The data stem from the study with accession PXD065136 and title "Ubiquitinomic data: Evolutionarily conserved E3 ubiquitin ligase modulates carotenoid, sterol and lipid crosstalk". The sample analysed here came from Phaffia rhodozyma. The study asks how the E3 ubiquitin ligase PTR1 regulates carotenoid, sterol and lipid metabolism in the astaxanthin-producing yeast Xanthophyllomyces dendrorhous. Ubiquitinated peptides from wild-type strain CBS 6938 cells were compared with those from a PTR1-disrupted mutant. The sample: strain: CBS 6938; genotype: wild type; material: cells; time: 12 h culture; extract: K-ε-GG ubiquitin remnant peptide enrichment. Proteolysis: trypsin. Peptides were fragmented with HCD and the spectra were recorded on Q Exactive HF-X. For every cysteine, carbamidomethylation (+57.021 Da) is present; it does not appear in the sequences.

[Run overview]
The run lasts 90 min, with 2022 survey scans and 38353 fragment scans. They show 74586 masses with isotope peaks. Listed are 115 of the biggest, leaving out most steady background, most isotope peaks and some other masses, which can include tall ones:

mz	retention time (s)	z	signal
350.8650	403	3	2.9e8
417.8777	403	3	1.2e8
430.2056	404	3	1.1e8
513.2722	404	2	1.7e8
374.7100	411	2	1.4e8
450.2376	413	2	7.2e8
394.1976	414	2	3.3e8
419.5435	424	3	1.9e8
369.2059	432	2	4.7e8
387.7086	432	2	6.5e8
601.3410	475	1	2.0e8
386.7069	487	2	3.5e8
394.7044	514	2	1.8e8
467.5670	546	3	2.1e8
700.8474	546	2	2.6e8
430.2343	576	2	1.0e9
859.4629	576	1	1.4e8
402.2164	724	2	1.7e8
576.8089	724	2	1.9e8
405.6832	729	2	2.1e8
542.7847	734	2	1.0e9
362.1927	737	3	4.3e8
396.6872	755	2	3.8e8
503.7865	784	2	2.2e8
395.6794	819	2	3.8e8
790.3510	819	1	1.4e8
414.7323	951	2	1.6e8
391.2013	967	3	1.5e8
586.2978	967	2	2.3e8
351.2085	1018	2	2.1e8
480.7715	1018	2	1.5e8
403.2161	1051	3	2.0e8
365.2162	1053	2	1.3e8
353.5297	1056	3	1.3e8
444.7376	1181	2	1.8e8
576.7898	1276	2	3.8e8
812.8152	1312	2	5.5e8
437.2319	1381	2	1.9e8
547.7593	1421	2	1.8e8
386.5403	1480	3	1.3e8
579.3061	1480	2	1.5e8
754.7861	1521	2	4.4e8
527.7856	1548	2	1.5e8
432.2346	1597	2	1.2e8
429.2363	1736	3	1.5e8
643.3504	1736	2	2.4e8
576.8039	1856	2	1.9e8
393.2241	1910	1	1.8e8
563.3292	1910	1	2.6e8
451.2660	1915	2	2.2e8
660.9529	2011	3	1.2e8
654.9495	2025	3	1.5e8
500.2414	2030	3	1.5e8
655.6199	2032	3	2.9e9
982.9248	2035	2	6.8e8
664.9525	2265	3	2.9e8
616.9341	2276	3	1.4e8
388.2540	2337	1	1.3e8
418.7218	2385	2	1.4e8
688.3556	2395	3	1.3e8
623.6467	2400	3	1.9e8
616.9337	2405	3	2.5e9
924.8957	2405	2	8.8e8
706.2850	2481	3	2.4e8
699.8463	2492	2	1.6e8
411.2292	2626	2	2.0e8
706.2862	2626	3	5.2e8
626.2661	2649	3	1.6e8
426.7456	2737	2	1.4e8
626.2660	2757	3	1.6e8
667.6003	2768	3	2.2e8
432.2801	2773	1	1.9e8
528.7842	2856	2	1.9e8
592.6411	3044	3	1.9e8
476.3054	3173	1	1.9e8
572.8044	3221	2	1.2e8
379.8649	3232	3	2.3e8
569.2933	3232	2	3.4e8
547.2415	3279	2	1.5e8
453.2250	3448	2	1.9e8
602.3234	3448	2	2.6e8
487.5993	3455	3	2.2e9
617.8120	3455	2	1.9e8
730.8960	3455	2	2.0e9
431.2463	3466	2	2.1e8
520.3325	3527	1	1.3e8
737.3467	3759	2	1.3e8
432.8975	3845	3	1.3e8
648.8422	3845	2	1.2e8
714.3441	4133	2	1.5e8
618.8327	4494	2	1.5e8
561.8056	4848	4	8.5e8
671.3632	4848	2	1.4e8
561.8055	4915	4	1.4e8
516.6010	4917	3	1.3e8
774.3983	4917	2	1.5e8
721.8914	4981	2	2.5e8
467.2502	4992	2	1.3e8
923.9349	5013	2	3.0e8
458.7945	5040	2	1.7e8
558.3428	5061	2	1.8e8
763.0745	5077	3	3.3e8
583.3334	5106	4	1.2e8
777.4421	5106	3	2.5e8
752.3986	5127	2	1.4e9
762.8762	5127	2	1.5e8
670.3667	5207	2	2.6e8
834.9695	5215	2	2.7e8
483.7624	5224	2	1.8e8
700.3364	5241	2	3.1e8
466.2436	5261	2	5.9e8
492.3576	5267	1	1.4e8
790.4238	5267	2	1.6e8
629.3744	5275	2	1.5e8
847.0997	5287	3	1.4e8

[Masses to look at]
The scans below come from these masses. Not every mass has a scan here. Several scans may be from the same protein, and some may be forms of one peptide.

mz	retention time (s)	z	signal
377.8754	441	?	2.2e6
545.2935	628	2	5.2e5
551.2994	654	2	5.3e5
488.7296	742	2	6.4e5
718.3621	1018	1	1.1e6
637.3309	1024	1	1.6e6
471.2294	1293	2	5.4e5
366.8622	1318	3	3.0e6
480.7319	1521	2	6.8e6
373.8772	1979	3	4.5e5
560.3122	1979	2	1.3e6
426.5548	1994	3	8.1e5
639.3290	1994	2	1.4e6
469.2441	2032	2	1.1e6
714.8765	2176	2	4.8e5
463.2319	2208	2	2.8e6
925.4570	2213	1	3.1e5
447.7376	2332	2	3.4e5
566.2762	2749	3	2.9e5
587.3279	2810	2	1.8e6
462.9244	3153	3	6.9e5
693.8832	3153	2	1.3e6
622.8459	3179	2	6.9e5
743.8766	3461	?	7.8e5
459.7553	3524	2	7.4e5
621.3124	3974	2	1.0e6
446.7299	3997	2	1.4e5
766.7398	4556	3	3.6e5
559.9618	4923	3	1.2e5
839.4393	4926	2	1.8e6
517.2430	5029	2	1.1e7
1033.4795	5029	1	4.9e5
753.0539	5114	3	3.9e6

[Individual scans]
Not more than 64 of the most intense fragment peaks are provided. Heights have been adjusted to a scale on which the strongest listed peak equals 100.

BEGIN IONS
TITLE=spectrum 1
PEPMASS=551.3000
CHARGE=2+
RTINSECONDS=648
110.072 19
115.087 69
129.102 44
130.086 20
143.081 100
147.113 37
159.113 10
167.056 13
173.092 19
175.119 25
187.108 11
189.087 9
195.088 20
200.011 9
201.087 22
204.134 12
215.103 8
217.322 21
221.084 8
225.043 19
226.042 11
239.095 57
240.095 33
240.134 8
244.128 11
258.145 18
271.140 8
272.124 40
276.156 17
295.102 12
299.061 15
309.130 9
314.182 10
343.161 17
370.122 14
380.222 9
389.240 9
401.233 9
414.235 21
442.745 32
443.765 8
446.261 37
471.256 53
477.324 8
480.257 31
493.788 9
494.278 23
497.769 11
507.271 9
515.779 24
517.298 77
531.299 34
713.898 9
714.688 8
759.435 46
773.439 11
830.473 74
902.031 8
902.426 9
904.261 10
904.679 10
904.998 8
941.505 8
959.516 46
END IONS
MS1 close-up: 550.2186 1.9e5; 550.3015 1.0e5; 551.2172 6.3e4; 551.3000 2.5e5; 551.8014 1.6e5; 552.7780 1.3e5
Proposed peptides:
  AAEAK[+114.0429]AGLEK: 99%
Peak assignments: 115.087 a(2), 129.102 y(1)-H2O, 130.086 y(1)-NH3, 143.081 b(2), 147.113 y(1), 173.092 int AE-CO, 201.087 int AE, 244.128 a(3), 258.145 y(2)-H2O, 272.124 b(3), 276.156 y(2), 314.182 int AK[+114.0429], 343.161 b(4), 380.222 y(6)^2, 389.240 y(3), 446.261 y(4), 471.256 y(8)-H2O^2, 480.257 y(8)^2, 507.271 y(9)-NH3^2, 515.779 y(9)^2, 517.298 y(5), 759.435 y(6), 830.473 y(7), 941.505 y(8)-H2O, 959.516 y(8)

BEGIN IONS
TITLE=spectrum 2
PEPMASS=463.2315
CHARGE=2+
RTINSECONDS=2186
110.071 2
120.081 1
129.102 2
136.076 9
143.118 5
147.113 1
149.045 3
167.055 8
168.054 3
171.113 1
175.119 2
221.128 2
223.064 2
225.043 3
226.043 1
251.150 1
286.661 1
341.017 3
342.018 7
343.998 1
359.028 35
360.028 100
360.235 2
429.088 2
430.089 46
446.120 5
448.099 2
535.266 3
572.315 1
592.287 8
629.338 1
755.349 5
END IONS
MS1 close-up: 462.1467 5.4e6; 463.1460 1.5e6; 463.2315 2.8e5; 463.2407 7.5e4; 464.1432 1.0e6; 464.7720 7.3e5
Proposed peptides:
  GLYGGMTAR: 90%
Peak assignments: 136.076 Y immonium, 143.118 a(2), 171.113 b(2), 175.119 y(1), 535.266 y(5), 592.287 y(6), 755.349 y(7)

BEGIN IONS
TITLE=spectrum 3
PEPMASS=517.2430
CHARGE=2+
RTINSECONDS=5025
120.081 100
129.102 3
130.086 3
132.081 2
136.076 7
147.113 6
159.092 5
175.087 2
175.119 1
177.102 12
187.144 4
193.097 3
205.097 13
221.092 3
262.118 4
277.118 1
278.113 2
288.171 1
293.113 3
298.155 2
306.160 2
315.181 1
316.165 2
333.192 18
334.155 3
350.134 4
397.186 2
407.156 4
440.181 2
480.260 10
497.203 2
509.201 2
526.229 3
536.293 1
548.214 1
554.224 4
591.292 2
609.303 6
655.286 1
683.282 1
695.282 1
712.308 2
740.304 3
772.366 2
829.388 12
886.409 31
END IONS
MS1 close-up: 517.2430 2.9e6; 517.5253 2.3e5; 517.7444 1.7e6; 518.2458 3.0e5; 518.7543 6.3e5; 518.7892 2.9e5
Proposed peptides:
  FGGYEFWK: 99%
Peak assignments: 120.081 F immonium, 129.102 y(1)-H2O, 130.086 y(1)-NH3, 136.076 Y immonium, 147.113 y(1), 159.092 W immonium, 177.102 a(2), 193.097 int GY-CO, 205.097 b(2), 221.092 int GY, 262.118 b(3), 277.118 int EF, 278.113 int GGY, 293.113 int YE, 306.160 int FW-CO, 315.181 y(2)-H2O, 316.165 y(2)-NH3, 333.192 y(2), 334.155 int FW, 350.134 int GYE, 407.156 int GGYE, 440.181 int YEF, 480.260 y(3), 497.203 int GYEF, 526.229 a(5), 554.224 b(5), 591.292 y(4)-H2O, 609.303 y(4), 683.282 b(6)-H2O, 772.366 y(5), 829.388 y(6), 886.409 y(7)

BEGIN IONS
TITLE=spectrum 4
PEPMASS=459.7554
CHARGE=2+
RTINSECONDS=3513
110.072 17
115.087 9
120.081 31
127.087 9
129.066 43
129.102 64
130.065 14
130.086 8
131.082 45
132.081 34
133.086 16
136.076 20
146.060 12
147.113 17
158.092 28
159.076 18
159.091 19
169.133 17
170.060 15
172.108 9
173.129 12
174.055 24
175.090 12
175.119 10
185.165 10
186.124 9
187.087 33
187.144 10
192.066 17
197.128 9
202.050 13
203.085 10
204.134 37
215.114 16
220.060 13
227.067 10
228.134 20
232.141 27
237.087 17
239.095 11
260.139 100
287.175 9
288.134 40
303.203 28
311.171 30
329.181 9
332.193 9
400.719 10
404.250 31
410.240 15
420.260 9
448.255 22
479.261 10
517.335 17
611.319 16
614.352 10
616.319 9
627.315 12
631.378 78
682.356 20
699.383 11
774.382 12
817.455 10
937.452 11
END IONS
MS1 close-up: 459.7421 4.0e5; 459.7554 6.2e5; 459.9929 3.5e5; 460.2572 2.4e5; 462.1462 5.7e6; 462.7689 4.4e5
Proposed peptides:
  TWNLTVGK: 99%
Peak assignments: 129.102 y(1)-H2O, 130.086 y(1)-NH3, 147.113 y(1), 159.091 W immonium, 186.124 y(2)-H2O, 204.134 y(2), 260.139 a(2), 288.134 b(2), 303.203 y(3), 311.171 int NLT-H2O, 329.181 int NLT, 400.719 y(7)-NH3^2, 404.250 y(4), 517.335 y(5), 614.352 y(6)-NH3, 631.378 y(6), 817.455 y(7)

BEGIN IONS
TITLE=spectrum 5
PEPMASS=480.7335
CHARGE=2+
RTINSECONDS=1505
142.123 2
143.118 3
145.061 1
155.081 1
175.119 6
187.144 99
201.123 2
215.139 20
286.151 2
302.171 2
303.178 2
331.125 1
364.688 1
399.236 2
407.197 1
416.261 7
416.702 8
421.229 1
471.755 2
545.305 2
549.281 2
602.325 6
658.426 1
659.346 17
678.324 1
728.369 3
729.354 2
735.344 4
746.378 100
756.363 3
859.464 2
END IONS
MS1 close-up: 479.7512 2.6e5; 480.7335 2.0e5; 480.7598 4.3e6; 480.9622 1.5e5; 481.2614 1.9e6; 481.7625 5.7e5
Proposed peptides:
  GAPGEGMVSR: 90%
Peak assignments: 175.119 y(1), 416.702 y(8)^2, 549.281 y(5), 678.324 y(6), 735.344 y(7)

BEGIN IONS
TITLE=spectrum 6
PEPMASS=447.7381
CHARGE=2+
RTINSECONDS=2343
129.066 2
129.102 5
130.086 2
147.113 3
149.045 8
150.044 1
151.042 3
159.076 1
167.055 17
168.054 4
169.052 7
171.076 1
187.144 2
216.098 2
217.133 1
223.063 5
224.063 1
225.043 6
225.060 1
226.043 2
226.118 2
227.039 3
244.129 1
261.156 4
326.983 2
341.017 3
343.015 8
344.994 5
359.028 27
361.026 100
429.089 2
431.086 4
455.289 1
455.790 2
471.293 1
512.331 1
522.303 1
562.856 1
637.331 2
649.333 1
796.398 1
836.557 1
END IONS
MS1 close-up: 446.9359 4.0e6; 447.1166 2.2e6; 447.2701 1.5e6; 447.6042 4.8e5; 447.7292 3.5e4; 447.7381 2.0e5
Proposed peptides:
  TGVDLYAR: 65%
  another sequence or form: 35%
Peak assignments: 159.076 b(2), 522.303 y(4), 637.331 y(5)

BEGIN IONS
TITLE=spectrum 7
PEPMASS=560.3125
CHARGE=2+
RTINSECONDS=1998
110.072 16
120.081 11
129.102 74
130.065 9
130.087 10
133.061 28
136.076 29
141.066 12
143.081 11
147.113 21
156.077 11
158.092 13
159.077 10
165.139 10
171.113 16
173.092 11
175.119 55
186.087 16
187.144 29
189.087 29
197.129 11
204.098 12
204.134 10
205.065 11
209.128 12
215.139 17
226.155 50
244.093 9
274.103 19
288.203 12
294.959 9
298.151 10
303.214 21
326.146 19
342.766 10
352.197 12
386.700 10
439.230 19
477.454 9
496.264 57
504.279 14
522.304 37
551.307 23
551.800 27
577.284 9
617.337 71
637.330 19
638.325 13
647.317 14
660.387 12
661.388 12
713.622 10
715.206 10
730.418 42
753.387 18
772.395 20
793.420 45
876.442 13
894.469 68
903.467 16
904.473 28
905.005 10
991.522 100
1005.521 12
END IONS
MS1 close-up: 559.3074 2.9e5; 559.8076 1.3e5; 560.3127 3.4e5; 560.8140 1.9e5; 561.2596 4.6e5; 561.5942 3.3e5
Proposed peptides:
  KPTGVDLYAR: 99%
Peak assignments: 136.076 Y immonium, 141.066 int TG-H2O, 158.092 y(1)-NH3, 159.077 int TG, 175.119 y(1), 209.128 b(2)-NH3, 226.155 b(2), 496.264 y(9)^2, 522.304 y(4), 551.307 p-H2O^2, 551.800 p-NH3^2, 637.330 y(5), 793.420 y(7), 894.469 y(8), 991.522 y(9)

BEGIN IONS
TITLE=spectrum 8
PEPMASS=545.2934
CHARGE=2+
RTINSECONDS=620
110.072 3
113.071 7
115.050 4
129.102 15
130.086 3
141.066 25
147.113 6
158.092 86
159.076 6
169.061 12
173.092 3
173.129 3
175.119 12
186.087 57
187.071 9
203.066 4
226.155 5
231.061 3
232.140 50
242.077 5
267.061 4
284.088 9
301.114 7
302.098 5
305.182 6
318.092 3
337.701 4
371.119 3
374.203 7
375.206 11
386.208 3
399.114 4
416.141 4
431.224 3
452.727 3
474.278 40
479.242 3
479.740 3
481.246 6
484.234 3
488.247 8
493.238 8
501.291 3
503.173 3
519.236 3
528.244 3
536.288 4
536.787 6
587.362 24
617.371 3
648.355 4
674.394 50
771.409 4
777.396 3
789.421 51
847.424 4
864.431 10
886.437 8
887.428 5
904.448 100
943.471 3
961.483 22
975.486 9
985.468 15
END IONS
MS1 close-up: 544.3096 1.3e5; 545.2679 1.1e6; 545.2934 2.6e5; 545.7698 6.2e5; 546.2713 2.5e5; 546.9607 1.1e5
Proposed peptides:
  KPSELTEGTK: 90%
Peak assignments: 129.102 y(1)-H2O, 130.086 y(1)-NH3, 147.113 y(1), 226.155 b(2), 305.182 y(3), 481.246 y(9)^2, 536.288 p-H2O^2, 648.355 y(6), 777.396 y(7), 864.431 y(8), 943.471 b(9), 961.483 y(9)

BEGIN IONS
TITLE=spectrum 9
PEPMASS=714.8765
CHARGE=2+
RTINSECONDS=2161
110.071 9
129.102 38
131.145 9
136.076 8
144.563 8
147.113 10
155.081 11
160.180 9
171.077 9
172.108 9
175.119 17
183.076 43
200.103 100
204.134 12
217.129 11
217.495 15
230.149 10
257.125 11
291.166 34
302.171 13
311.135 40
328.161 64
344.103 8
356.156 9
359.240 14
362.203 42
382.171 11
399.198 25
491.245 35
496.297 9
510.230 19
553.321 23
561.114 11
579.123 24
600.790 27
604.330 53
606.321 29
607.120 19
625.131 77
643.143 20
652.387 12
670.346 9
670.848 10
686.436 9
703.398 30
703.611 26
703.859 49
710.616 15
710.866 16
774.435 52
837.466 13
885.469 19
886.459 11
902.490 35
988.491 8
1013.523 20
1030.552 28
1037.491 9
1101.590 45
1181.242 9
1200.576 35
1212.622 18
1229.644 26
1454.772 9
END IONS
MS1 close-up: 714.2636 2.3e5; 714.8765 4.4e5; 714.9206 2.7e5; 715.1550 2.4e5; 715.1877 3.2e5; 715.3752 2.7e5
Proposed peptides:
  AQQAQQAVLEASGK: 99%
Peak assignments: 129.102 y(1)-H2O, 147.113 y(1), 172.108 a(2), 183.076 b(2)-NH3, 200.103 b(2), 204.134 y(2), 257.125 int QQ, 291.166 y(3), 311.135 b(3)-NH3, 328.161 b(3), 362.203 y(4), 382.171 b(4)-NH3, 399.198 b(4), 491.245 y(5), 510.230 b(5)-NH3, 604.330 y(6), 606.321 y(12)-H2O^2, 670.346 y(13)-H2O^2, 670.848 y(13)-NH3^2, 703.398 y(7), 774.435 y(8), 885.469 y(9)-NH3, 902.490 y(9), 1013.523 y(10)-NH3, 1030.552 y(10), 1101.590 y(11), 1212.622 y(12)-NH3, 1229.644 y(12)

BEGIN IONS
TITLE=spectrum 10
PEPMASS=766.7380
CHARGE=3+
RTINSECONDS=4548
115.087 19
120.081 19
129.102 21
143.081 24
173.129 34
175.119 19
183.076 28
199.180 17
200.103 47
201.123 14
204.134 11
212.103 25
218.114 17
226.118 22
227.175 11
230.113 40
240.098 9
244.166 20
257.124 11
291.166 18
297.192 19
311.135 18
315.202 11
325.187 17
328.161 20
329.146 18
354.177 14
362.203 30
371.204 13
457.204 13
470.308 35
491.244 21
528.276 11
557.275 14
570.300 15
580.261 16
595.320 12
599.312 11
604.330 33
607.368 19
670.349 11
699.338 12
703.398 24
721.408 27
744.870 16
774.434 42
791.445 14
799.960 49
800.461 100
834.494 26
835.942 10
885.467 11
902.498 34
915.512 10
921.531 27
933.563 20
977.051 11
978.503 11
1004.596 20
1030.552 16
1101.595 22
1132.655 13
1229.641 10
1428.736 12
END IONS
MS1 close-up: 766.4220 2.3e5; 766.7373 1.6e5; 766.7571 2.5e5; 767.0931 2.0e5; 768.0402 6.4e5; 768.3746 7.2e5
Against scan 9, the neutral mass is about 869.45 Da heavier. Recurring here: that scan's y(5), y(6), y(7), y(8), y(9), y(10), y(11) and y(12).
Proposed peptides:
  AASIGDLK[+114.0429]AQQAQQAVLEASGK: 99%
Peak assignments: 115.087 a(2), 129.102 y(1)-H2O, 143.081 b(2), 204.134 y(2), 212.103 b(3)-H2O, 230.113 b(3), 291.166 y(3), 325.187 b(4)-H2O, 328.161 int AQQ, 362.203 y(4), 491.244 y(5), 528.276 int GDLK[+114.0429], 570.300 int K[+114.0429]AQQ, 599.312 b(11)^2, 604.330 y(6), 670.349 y(13)-H2O^2, 703.398 y(7), 774.434 y(8), 835.942 y(15)^2, 885.467 y(9)-NH3, 902.498 y(9), 978.503 y(18)^2, 1030.552 y(10), 1101.595 y(11), 1229.641 y(12), 1428.736 y(14)

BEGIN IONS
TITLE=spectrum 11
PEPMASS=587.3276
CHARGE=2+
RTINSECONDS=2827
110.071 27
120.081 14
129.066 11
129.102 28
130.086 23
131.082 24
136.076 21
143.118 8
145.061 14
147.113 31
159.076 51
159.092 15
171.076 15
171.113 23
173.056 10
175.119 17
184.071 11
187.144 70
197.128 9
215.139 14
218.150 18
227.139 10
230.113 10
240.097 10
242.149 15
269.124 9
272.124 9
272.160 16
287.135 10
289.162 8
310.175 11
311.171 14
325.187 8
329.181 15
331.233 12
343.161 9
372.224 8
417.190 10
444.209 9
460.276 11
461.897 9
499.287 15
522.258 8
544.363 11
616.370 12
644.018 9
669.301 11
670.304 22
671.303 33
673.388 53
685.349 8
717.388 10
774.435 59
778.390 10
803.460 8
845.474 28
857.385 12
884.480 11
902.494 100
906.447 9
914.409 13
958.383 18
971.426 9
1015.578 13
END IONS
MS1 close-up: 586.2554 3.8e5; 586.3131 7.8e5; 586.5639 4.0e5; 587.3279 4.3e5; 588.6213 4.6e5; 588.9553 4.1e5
Proposed peptides:
  SALGATGGVEIAK: 99%
Peak assignments: 129.066 int GA, 129.102 y(1)-H2O, 130.086 y(1)-NH3, 131.082 a(2), 143.118 int LG-CO, 147.113 y(1), 159.076 b(2), 171.113 int LG, 218.150 y(2), 230.113 int GAT, 242.149 int ALG, 272.160 b(3), 287.135 int GATG, 311.171 b(4)-H2O, 329.181 b(4), 331.233 y(3), 343.161 int GGVE, 460.276 y(4), 499.287 y(11)-H2O^2, 616.370 y(6), 673.388 y(7), 774.435 y(8), 845.474 y(9), 884.480 y(10)-H2O, 902.494 y(10), 1015.578 y(11)

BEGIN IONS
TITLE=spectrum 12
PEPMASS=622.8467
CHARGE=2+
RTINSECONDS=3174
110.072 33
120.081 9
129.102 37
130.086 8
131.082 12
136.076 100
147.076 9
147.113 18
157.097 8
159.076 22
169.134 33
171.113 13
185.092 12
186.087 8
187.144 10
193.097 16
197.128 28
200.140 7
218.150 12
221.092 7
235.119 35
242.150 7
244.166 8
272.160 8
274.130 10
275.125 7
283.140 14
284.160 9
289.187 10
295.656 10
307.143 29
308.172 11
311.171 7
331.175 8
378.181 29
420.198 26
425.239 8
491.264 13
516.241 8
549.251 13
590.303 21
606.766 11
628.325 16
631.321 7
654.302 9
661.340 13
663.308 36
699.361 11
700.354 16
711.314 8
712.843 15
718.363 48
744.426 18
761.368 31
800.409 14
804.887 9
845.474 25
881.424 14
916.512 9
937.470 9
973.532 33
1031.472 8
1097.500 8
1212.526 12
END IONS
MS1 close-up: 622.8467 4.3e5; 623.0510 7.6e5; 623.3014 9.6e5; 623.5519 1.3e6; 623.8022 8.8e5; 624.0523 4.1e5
Compared with scan 11, the neutral mass is about 71.04 Da heavier. The peaks in common include that scan's b(2) and b(3). Moved by the same mass: that scan's y(1) to 218.150 (y(2) here), y(2) to 289.187 (y(3) here), y(7) to 744.426 (y(8) here), y(8) to 845.474 (y(9) here), y(9) to 916.512 (y(10) here).
Proposed peptides:
  SALGATGGVEIAKA: 99%
Peak assignments: 131.082 a(2), 159.076 b(2), 200.140 y(2)-H2O, 218.150 y(2), 244.166 a(3), 272.160 b(3), 289.187 y(3), 311.171 b(4)-H2O, 744.426 y(8), 845.474 y(9), 916.512 y(10), 973.532 y(11)

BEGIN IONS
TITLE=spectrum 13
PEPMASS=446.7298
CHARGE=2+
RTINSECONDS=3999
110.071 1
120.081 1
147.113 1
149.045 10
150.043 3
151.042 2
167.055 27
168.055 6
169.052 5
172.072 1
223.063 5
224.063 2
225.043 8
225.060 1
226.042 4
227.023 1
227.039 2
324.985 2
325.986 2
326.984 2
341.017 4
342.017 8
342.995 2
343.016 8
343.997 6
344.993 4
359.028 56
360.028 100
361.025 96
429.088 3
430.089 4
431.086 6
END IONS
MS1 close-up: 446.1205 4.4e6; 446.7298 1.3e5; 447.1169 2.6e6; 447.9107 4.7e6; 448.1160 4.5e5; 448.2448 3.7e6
Proposed peptides: not identified

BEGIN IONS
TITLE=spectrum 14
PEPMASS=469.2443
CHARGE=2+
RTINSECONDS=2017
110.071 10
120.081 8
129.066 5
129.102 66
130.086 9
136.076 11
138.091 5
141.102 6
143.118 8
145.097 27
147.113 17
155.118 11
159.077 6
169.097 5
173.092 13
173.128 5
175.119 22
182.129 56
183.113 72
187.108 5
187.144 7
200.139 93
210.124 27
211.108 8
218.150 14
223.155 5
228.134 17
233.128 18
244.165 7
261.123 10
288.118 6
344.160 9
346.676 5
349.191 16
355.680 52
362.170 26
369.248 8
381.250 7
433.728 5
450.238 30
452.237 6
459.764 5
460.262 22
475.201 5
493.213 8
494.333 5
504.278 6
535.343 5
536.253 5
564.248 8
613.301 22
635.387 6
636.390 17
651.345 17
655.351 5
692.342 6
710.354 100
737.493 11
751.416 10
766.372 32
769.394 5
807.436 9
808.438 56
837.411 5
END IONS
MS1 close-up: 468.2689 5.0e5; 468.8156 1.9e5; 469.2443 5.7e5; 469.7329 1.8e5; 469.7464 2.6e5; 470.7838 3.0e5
Proposed peptides:
  QVPYTMAK: 99%
Peak assignments: 129.102 y(1)-H2O, 130.086 y(1)-NH3, 136.076 Y immonium, 147.113 y(1), 200.139 a(2), 210.124 b(2)-H2O, 211.108 b(2)-NH3, 218.150 y(2), 228.134 b(2), 344.160 int PYT-H2O, 346.676 y(6)-H2O^2, 349.191 y(3), 355.680 y(6)^2, 362.170 int PYT, 450.238 y(4), 493.213 int PYTM, 564.248 int PYTMA, 613.301 y(5), 692.342 y(6)-H2O, 710.354 y(6)
Likely also present: TADFETVR, 2+, precursor 469.73. Ions: 173.092 b(2), 175.119 y(1), 288.118 b(3), 504.278 y(4), 651.345 y(5), 766.372 y(6), 837.411 y(7)

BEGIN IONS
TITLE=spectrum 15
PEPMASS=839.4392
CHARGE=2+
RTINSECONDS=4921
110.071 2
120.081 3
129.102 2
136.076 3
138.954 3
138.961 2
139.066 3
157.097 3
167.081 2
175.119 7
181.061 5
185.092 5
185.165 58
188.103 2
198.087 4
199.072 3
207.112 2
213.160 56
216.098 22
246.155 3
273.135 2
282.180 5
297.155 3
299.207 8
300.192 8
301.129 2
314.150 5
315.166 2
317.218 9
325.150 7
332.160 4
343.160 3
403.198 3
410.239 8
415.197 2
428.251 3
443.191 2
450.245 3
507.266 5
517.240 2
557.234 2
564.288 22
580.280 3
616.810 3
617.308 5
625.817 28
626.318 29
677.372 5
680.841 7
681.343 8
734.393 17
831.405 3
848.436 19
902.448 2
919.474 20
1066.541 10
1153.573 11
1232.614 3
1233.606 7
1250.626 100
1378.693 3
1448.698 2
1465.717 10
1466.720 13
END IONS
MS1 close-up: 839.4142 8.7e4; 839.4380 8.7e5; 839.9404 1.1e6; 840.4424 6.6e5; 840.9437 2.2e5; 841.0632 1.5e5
Proposed peptides:
  LVSQPSFANGLGGGFAR: 99%
Peak assignments: 120.081 F immonium, 157.097 int PS-CO, 167.081 int PS-H2O, 175.119 y(1), 185.092 int PS, 185.165 a(2), 188.103 int SQ-CO, 198.087 int SQ-H2O, 213.160 b(2), 216.098 int SQ, 246.155 y(2), 282.180 b(3)-H2O, 297.155 int VSQ-H2O, 300.192 b(3), 314.150 int PSF-H2O, 315.166 int VSQ, 332.160 int PSF, 403.198 int PSFA, 410.239 b(4)-H2O, 428.251 b(4), 450.245 y(4), 507.266 y(5), 517.240 int PSFAN, 564.288 y(6), 616.810 y(13)-H2O^2, 617.308 y(13)-NH3^2, 625.817 y(13)^2, 626.318 y(13)^2+i, 677.372 y(7), 680.841 y(14)-H2O^2, 681.343 y(14)-H2O^2+i, 734.393 y(8), 831.405 y(9)-NH3, 848.436 y(9), 902.448 y(10)-NH3, 919.474 y(10), 1066.541 y(11), 1153.573 y(12), 1232.614 y(13)-H2O, 1233.606 y(13)-NH3, 1250.626 y(13), 1378.693 y(14), 1448.698 y(15)-NH3, 1465.717 y(15), 1466.720 y(15)+i

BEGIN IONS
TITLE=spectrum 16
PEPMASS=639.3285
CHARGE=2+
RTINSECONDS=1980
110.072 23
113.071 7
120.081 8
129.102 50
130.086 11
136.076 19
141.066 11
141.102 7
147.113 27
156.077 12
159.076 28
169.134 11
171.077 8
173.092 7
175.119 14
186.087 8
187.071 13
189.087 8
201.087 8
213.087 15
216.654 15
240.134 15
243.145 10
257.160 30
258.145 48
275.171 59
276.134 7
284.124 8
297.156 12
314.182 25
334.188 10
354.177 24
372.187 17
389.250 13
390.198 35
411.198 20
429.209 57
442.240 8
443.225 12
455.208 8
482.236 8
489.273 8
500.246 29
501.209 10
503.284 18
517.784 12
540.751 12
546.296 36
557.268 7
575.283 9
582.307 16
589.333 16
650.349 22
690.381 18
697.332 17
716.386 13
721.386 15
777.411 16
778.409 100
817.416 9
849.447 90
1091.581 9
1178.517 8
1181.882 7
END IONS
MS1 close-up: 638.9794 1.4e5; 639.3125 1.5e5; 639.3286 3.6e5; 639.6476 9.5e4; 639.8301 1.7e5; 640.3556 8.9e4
Proposed peptides:
  GEK[+114.0429]AGAFLDQK: 99%
Peak assignments: 120.081 F immonium, 129.102 y(1)-H2O, 130.086 y(1)-NH3, 147.113 y(1), 159.076 a(2), 187.071 b(2), 257.160 y(2)-H2O, 258.145 y(2)-NH3, 275.171 y(2), 276.134 int GAF, 314.182 int K[+114.0429]A, 372.187 y(3)-H2O, 390.198 y(3), 411.198 b(3)-H2O, 429.209 b(3), 442.240 int K[+114.0429]AGA, 443.225 int EK[+114.0429]A, 482.236 b(4)-H2O, 500.246 b(4), 503.284 y(4), 546.296 y(9)^2, 557.268 b(5), 650.349 y(5), 721.386 y(6), 778.409 y(7), 849.447 y(8), 1091.581 y(9)

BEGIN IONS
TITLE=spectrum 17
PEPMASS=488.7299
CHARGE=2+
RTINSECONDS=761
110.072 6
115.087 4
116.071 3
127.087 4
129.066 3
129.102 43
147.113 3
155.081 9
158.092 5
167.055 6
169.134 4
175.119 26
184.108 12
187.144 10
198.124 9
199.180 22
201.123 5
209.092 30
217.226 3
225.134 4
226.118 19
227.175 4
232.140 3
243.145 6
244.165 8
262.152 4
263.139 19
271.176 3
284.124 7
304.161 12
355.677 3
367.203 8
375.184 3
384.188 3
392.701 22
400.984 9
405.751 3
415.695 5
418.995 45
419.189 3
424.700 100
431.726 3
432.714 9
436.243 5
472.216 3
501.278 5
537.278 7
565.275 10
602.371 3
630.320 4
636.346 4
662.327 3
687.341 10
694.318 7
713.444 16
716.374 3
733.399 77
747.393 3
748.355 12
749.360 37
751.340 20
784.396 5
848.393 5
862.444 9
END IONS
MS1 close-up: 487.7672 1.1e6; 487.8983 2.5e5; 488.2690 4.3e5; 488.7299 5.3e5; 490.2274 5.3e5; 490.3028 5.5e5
Against scan 5, this peptide measures about 15.99 Da heavier. Recurring here: that scan's y(1). Moved by the same mass, divided by the ion's charge: scan 5's y(5) to 565.275, y(6) to 694.318, y(7) to 751.340, y(8)^2 to 424.700.
Proposed peptides:
  GAPGEGM[+15.9949]VSR: 99%
Peak assignments: 129.066 b(2), 158.092 y(1)-NH3, 175.119 y(1), 198.124 a(3), 226.118 b(3), 262.152 y(2), 284.124 int PGE, 392.701 y(8)-CH4SO^2, 415.695 y(8)-H2O^2, 424.700 y(8)^2, 501.278 y(5)-CH4SO, 565.275 y(5), 630.320 y(6)-CH4SO, 687.341 y(7)-CH4SO, 694.318 y(6), 751.340 y(7), 784.396 y(8)-CH4SO, 848.393 y(8)

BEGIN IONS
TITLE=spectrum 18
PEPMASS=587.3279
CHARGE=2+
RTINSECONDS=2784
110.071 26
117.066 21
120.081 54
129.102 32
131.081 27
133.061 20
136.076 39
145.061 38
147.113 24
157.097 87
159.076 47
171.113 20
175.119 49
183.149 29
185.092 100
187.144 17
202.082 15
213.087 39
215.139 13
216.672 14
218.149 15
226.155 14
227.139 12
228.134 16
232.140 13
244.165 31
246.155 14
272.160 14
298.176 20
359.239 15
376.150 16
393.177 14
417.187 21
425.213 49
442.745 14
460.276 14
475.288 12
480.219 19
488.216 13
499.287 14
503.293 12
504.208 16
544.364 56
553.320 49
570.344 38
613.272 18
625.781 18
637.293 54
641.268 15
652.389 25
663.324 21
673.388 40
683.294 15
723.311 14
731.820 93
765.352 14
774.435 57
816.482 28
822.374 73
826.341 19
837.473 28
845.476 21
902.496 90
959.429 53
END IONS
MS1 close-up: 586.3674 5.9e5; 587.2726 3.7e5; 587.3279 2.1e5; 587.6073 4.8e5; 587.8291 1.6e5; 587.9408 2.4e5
Same precursor as scan 11. Shared peaks include scan 11's b(3), y(1), y(2), y(4), y(7), y(8), y(9) and y(10).
Proposed peptides:
  SALGATGGVEIAK: 99%
Peak assignments: 129.102 y(1)-H2O, 131.081 a(2), 147.113 y(1), 159.076 b(2), 218.149 y(2), 244.165 a(3), 272.160 b(3), 442.745 y(10)-H2O^2, 460.276 y(4), 499.287 y(11)-H2O^2, 673.388 y(7), 774.435 y(8), 845.476 y(9), 902.496 y(10)
Likely also present: SPLPDYQHGQPDSYR, 3+, precursor 587.27. Ions: 175.119 y(1), 185.092 b(2), 298.176 b(3), 425.213 y(3), 637.293 y(5), 765.352 y(6), 822.374 y(7), 959.429 y(8)

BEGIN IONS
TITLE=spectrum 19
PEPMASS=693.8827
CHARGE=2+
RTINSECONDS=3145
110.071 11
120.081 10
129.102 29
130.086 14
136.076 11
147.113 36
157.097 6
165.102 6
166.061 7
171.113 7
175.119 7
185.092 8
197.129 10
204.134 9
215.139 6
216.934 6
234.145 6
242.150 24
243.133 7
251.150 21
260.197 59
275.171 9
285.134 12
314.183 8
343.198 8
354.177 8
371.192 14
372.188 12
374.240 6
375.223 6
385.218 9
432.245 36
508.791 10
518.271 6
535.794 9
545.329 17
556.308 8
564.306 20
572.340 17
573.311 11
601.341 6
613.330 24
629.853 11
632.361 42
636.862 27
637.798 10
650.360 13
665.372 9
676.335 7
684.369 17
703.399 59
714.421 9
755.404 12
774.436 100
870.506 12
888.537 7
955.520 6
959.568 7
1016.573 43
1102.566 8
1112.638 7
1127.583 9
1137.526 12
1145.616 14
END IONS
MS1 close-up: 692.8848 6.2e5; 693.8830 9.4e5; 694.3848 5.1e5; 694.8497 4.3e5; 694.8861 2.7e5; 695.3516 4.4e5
Proposed peptides:
  AGLEK[+114.0429]AASIGDLK: 99%
Peak assignments: 129.102 y(1)-H2O, 130.086 y(1)-NH3, 147.113 y(1), 171.113 int GL, 215.139 int LE-CO, 242.150 b(3), 243.133 int LE, 260.197 y(2), 314.183 int K[+114.0429]A, 343.198 y(7)-H2O^2, 354.177 int EK[+114.0429]-H2O, 371.192 b(4), 372.188 int EK[+114.0429], 375.223 y(3), 385.218 int K[+114.0429]AA, 432.245 y(4), 508.791 y(9)^2, 545.329 y(5), 556.308 int LEK[+114.0429]A, 564.306 y(10)-H2O^2, 573.311 y(10)^2, 613.330 b(5), 629.853 y(11)^2, 632.361 y(6), 684.369 b(6), 703.399 y(7), 755.404 b(7), 774.436 y(8), 955.520 b(9), 1016.573 y(9), 1145.616 y(10)

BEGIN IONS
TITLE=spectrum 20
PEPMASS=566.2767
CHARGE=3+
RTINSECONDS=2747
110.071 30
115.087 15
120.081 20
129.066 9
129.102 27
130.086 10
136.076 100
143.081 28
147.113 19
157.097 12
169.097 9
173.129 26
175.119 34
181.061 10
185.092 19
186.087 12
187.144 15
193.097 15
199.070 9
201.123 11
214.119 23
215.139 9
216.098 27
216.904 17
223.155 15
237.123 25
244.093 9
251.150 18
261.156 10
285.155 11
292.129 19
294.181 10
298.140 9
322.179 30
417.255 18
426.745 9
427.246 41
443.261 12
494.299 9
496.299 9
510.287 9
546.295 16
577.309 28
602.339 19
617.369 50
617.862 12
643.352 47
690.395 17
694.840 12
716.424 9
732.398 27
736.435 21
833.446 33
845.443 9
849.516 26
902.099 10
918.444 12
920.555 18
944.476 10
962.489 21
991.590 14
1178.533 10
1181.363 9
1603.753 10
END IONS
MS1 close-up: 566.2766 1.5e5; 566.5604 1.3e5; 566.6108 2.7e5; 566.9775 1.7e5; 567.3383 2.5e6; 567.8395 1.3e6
Proposed peptides:
  AGYQDSLETDSIK[+114.0429]R: 99%
Peak assignments: 129.066 b(2), 136.076 Y immonium, 175.119 y(1), 292.129 b(3), 417.255 y(2), 443.261 int SIK[+114.0429], 617.369 y(4), 694.840 y(11)-NH3^2, 732.398 y(5), 833.446 y(6), 944.476 y(7)-H2O, 962.489 y(7)

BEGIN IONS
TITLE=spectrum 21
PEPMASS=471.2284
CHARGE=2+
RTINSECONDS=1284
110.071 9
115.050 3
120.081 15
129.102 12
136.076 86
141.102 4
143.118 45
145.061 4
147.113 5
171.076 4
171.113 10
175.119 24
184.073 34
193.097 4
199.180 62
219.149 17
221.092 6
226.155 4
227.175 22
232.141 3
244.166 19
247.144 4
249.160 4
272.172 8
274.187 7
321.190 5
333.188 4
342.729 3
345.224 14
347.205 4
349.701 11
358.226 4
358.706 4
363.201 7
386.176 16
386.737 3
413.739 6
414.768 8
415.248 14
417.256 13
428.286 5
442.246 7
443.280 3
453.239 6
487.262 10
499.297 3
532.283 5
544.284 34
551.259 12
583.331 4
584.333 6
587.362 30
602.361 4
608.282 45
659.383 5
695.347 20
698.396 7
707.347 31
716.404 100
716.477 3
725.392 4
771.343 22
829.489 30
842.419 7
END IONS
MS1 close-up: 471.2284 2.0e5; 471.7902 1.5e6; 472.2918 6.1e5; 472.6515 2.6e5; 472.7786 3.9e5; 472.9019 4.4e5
Relative to scan 2, the neutral mass is about 15.99 Da heavier. The peaks in common include scan 2's b(2) and y(1). Shifted by that mass: that scan's y(5) to 551.259, y(6) to 608.282, y(7) to 771.343.
Proposed peptides:
  GLYGGM[+15.9949]TAR: 98%
Peak assignments: 136.076 Y immonium, 143.118 a(2), 171.113 b(2), 175.119 y(1), 347.205 y(3), 386.176 y(7)^2, 487.262 y(5)-CH4SO, 544.284 y(6)-CH4SO, 551.259 y(5), 608.282 y(6), 707.347 y(7)-CH4SO, 771.343 y(7)

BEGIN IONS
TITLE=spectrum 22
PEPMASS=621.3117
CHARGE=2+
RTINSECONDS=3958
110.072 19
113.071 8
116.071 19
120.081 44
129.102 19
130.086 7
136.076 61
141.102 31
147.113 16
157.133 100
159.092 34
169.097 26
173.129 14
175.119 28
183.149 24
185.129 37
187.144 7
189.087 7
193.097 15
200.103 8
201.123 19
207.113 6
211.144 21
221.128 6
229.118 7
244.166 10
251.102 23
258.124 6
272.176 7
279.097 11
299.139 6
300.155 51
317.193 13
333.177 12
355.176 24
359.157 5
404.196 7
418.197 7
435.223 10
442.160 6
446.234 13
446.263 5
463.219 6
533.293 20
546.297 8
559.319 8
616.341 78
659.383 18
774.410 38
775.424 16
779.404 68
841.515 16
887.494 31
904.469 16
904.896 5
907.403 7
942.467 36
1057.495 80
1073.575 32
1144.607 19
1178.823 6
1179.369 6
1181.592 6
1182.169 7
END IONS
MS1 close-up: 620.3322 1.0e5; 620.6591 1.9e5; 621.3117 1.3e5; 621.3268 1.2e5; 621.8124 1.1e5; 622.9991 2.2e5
Proposed peptides:
  AIDYYGIEAAR: 99%
Peak assignments: 136.076 Y immonium, 157.133 a(2), 175.119 y(1), 185.129 b(2), 201.123 int ID-CO, 229.118 int ID, 251.102 int DY-CO, 279.097 int DY, 300.155 b(3), 317.193 y(3), 435.223 a(4), 442.160 int DYY, 446.234 y(4), 463.219 b(4), 559.319 y(5), 616.341 y(6), 779.404 y(7), 942.467 y(8), 1057.495 y(9)

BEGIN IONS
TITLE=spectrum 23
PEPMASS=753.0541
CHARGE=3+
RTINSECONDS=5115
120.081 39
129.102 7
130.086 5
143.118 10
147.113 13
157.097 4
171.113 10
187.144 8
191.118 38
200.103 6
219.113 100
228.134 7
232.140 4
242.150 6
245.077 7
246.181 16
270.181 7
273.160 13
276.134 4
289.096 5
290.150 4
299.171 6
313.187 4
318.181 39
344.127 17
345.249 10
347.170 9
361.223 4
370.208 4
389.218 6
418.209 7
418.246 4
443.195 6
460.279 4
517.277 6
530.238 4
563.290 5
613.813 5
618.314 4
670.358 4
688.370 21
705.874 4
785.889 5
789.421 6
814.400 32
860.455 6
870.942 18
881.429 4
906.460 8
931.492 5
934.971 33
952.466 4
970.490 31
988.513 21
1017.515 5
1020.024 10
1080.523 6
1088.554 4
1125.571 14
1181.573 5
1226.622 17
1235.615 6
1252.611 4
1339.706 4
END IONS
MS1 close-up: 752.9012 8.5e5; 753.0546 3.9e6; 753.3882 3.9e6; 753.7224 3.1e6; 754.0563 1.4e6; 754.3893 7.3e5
Proposed peptides:
  FAVAGALGCAITHGAATPMDVVK: 99%
Peak assignments: 120.081 F immonium, 129.102 y(1)-H2O, 130.086 y(1)-NH3, 143.118 int AV-CO, 147.113 y(1), 171.113 int AV, 191.118 a(2), 200.103 int AGA, 219.113 b(2), 228.134 int VAG, 242.150 int AVA, 246.181 y(2), 289.096 int GCA, 299.171 int AVAG, 313.187 int AGAL, 318.181 b(3), 344.127 int PMD, 345.249 y(3), 361.223 a(4), 389.218 b(4), 443.195 int PMDV, 460.279 y(4), 517.277 b(6), 563.290 y(11)^2, 613.813 y(12)^2, 670.358 y(13)^2, 688.370 y(6), 705.874 y(14)^2, 785.889 y(15)^2, 789.421 y(7), 814.400 y(16)^2, 860.455 y(8), 870.942 y(17)^2, 906.460 y(18)^2, 931.492 y(9), 934.971 y(19)^2, 970.490 y(20)^2, 988.513 y(10), 1020.024 y(21)^2, 1125.571 y(11), 1226.622 y(12), 1339.706 y(13)

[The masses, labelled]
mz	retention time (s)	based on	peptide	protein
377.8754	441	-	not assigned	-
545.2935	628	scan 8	KPSELTEGTK	Probable phosphate transport protein mir1 (A0A0F7SRC9)
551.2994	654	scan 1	AAEAK[+114.0429]AGLEK	Probable phosphate transport protein mir1 (A0A0F7SRC9)
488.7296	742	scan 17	GAPGEGM[+15.9949]VSR	Probable phosphate transport protein mir1 (A0A0F7SRC9)
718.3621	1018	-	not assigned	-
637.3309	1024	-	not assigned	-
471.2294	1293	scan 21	GLYGGM[+15.9949]TAR	Probable phosphate transport protein mir1 (A0A0F7SRC9)
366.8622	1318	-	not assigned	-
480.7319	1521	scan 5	GAPGEGMVSR	Probable phosphate transport protein mir1 (A0A0F7SRC9)
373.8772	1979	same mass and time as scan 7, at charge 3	KPTGVDLYAR	Probable phosphate transport protein mir1 (A0A0F7SRC9)
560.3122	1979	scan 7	KPTGVDLYAR	Probable phosphate transport protein mir1 (A0A0F7SRC9)
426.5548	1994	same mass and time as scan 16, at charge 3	GEK[+114.0429]AGAFLDQK	Probable phosphate transport protein mir1 (A0A0F7SRC9)
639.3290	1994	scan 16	GEK[+114.0429]AGAFLDQK	Probable phosphate transport protein mir1 (A0A0F7SRC9)
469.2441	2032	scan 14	QVPYTMAK	Probable phosphate transport protein mir1 (A0A0F7SRC9)
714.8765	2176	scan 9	AQQAQQAVLEASGK	Probable phosphate transport protein mir1 (A0A0F7SRC9)
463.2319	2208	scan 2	GLYGGMTAR	Probable phosphate transport protein mir1 (A0A0F7SRC9)
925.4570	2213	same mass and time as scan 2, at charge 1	GLYGGMTAR	Probable phosphate transport protein mir1 (A0A0F7SRC9)
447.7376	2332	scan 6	TGVDLYAR (uncertain)	Probable phosphate transport protein mir1 (A0A0F7SRC9), if the peptide is right
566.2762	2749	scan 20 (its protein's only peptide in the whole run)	AGYQDSLETDSIK[+114.0429]R	DNA-directed RNA polymerases I and III subunit RPAC2 (A0A0F7SJ01) (rests on one peptide)
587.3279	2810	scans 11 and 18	SALGATGGVEIAK	Probable phosphate transport protein mir1 (A0A0F7SRC9)
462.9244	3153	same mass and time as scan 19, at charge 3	AGLEK[+114.0429]AASIGDLK	Probable phosphate transport protein mir1 (A0A0F7SRC9)
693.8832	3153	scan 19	AGLEK[+114.0429]AASIGDLK	Probable phosphate transport protein mir1 (A0A0F7SRC9)
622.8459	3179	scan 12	SALGATGGVEIAKA	Probable phosphate transport protein mir1 (A0A0F7SRC9)
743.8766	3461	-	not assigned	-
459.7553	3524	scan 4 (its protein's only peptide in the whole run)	TWNLTVGK	N-methyltransferase (A0A0F7SXW7) (rests on one peptide)
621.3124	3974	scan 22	AIDYYGIEAAR	Probable phosphate transport protein mir1 (A0A0F7SRC9)
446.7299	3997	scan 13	not assigned	-
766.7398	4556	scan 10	AASIGDLK[+114.0429]AQQAQQAVLEASGK	Probable phosphate transport protein mir1 (A0A0F7SRC9)
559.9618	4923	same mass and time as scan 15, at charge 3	LVSQPSFANGLGGGFAR	Probable phosphate transport protein mir1 (A0A0F7SRC9)
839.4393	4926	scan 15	LVSQPSFANGLGGGFAR	Probable phosphate transport protein mir1 (A0A0F7SRC9)
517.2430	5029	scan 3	FGGYEFWK	Probable phosphate transport protein mir1 (A0A0F7SRC9)
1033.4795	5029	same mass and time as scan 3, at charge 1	FGGYEFWK	Probable phosphate transport protein mir1 (A0A0F7SRC9)
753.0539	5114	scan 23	FAVAGALGCAITHGAATPMDVVK	Probable phosphate transport protein mir1 (A0A0F7SRC9)

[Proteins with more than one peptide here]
- Scans 1, 2, 3, 5, 7, 8, 9, 10, 11, 12, 14, 15, 16, 17, 18, 19, 21, 22 and 23: 16 peptides of Probable phosphate transport protein mir1 (A0A0F7SRC9, Phaffia rhodozyma). These scans cover residues 23-98, 147-154, 157-167, 199-215, 236-243, 261-270, 304-313, 325-333 and 353-366 of its 366 residues. Scan 6 may belong here too.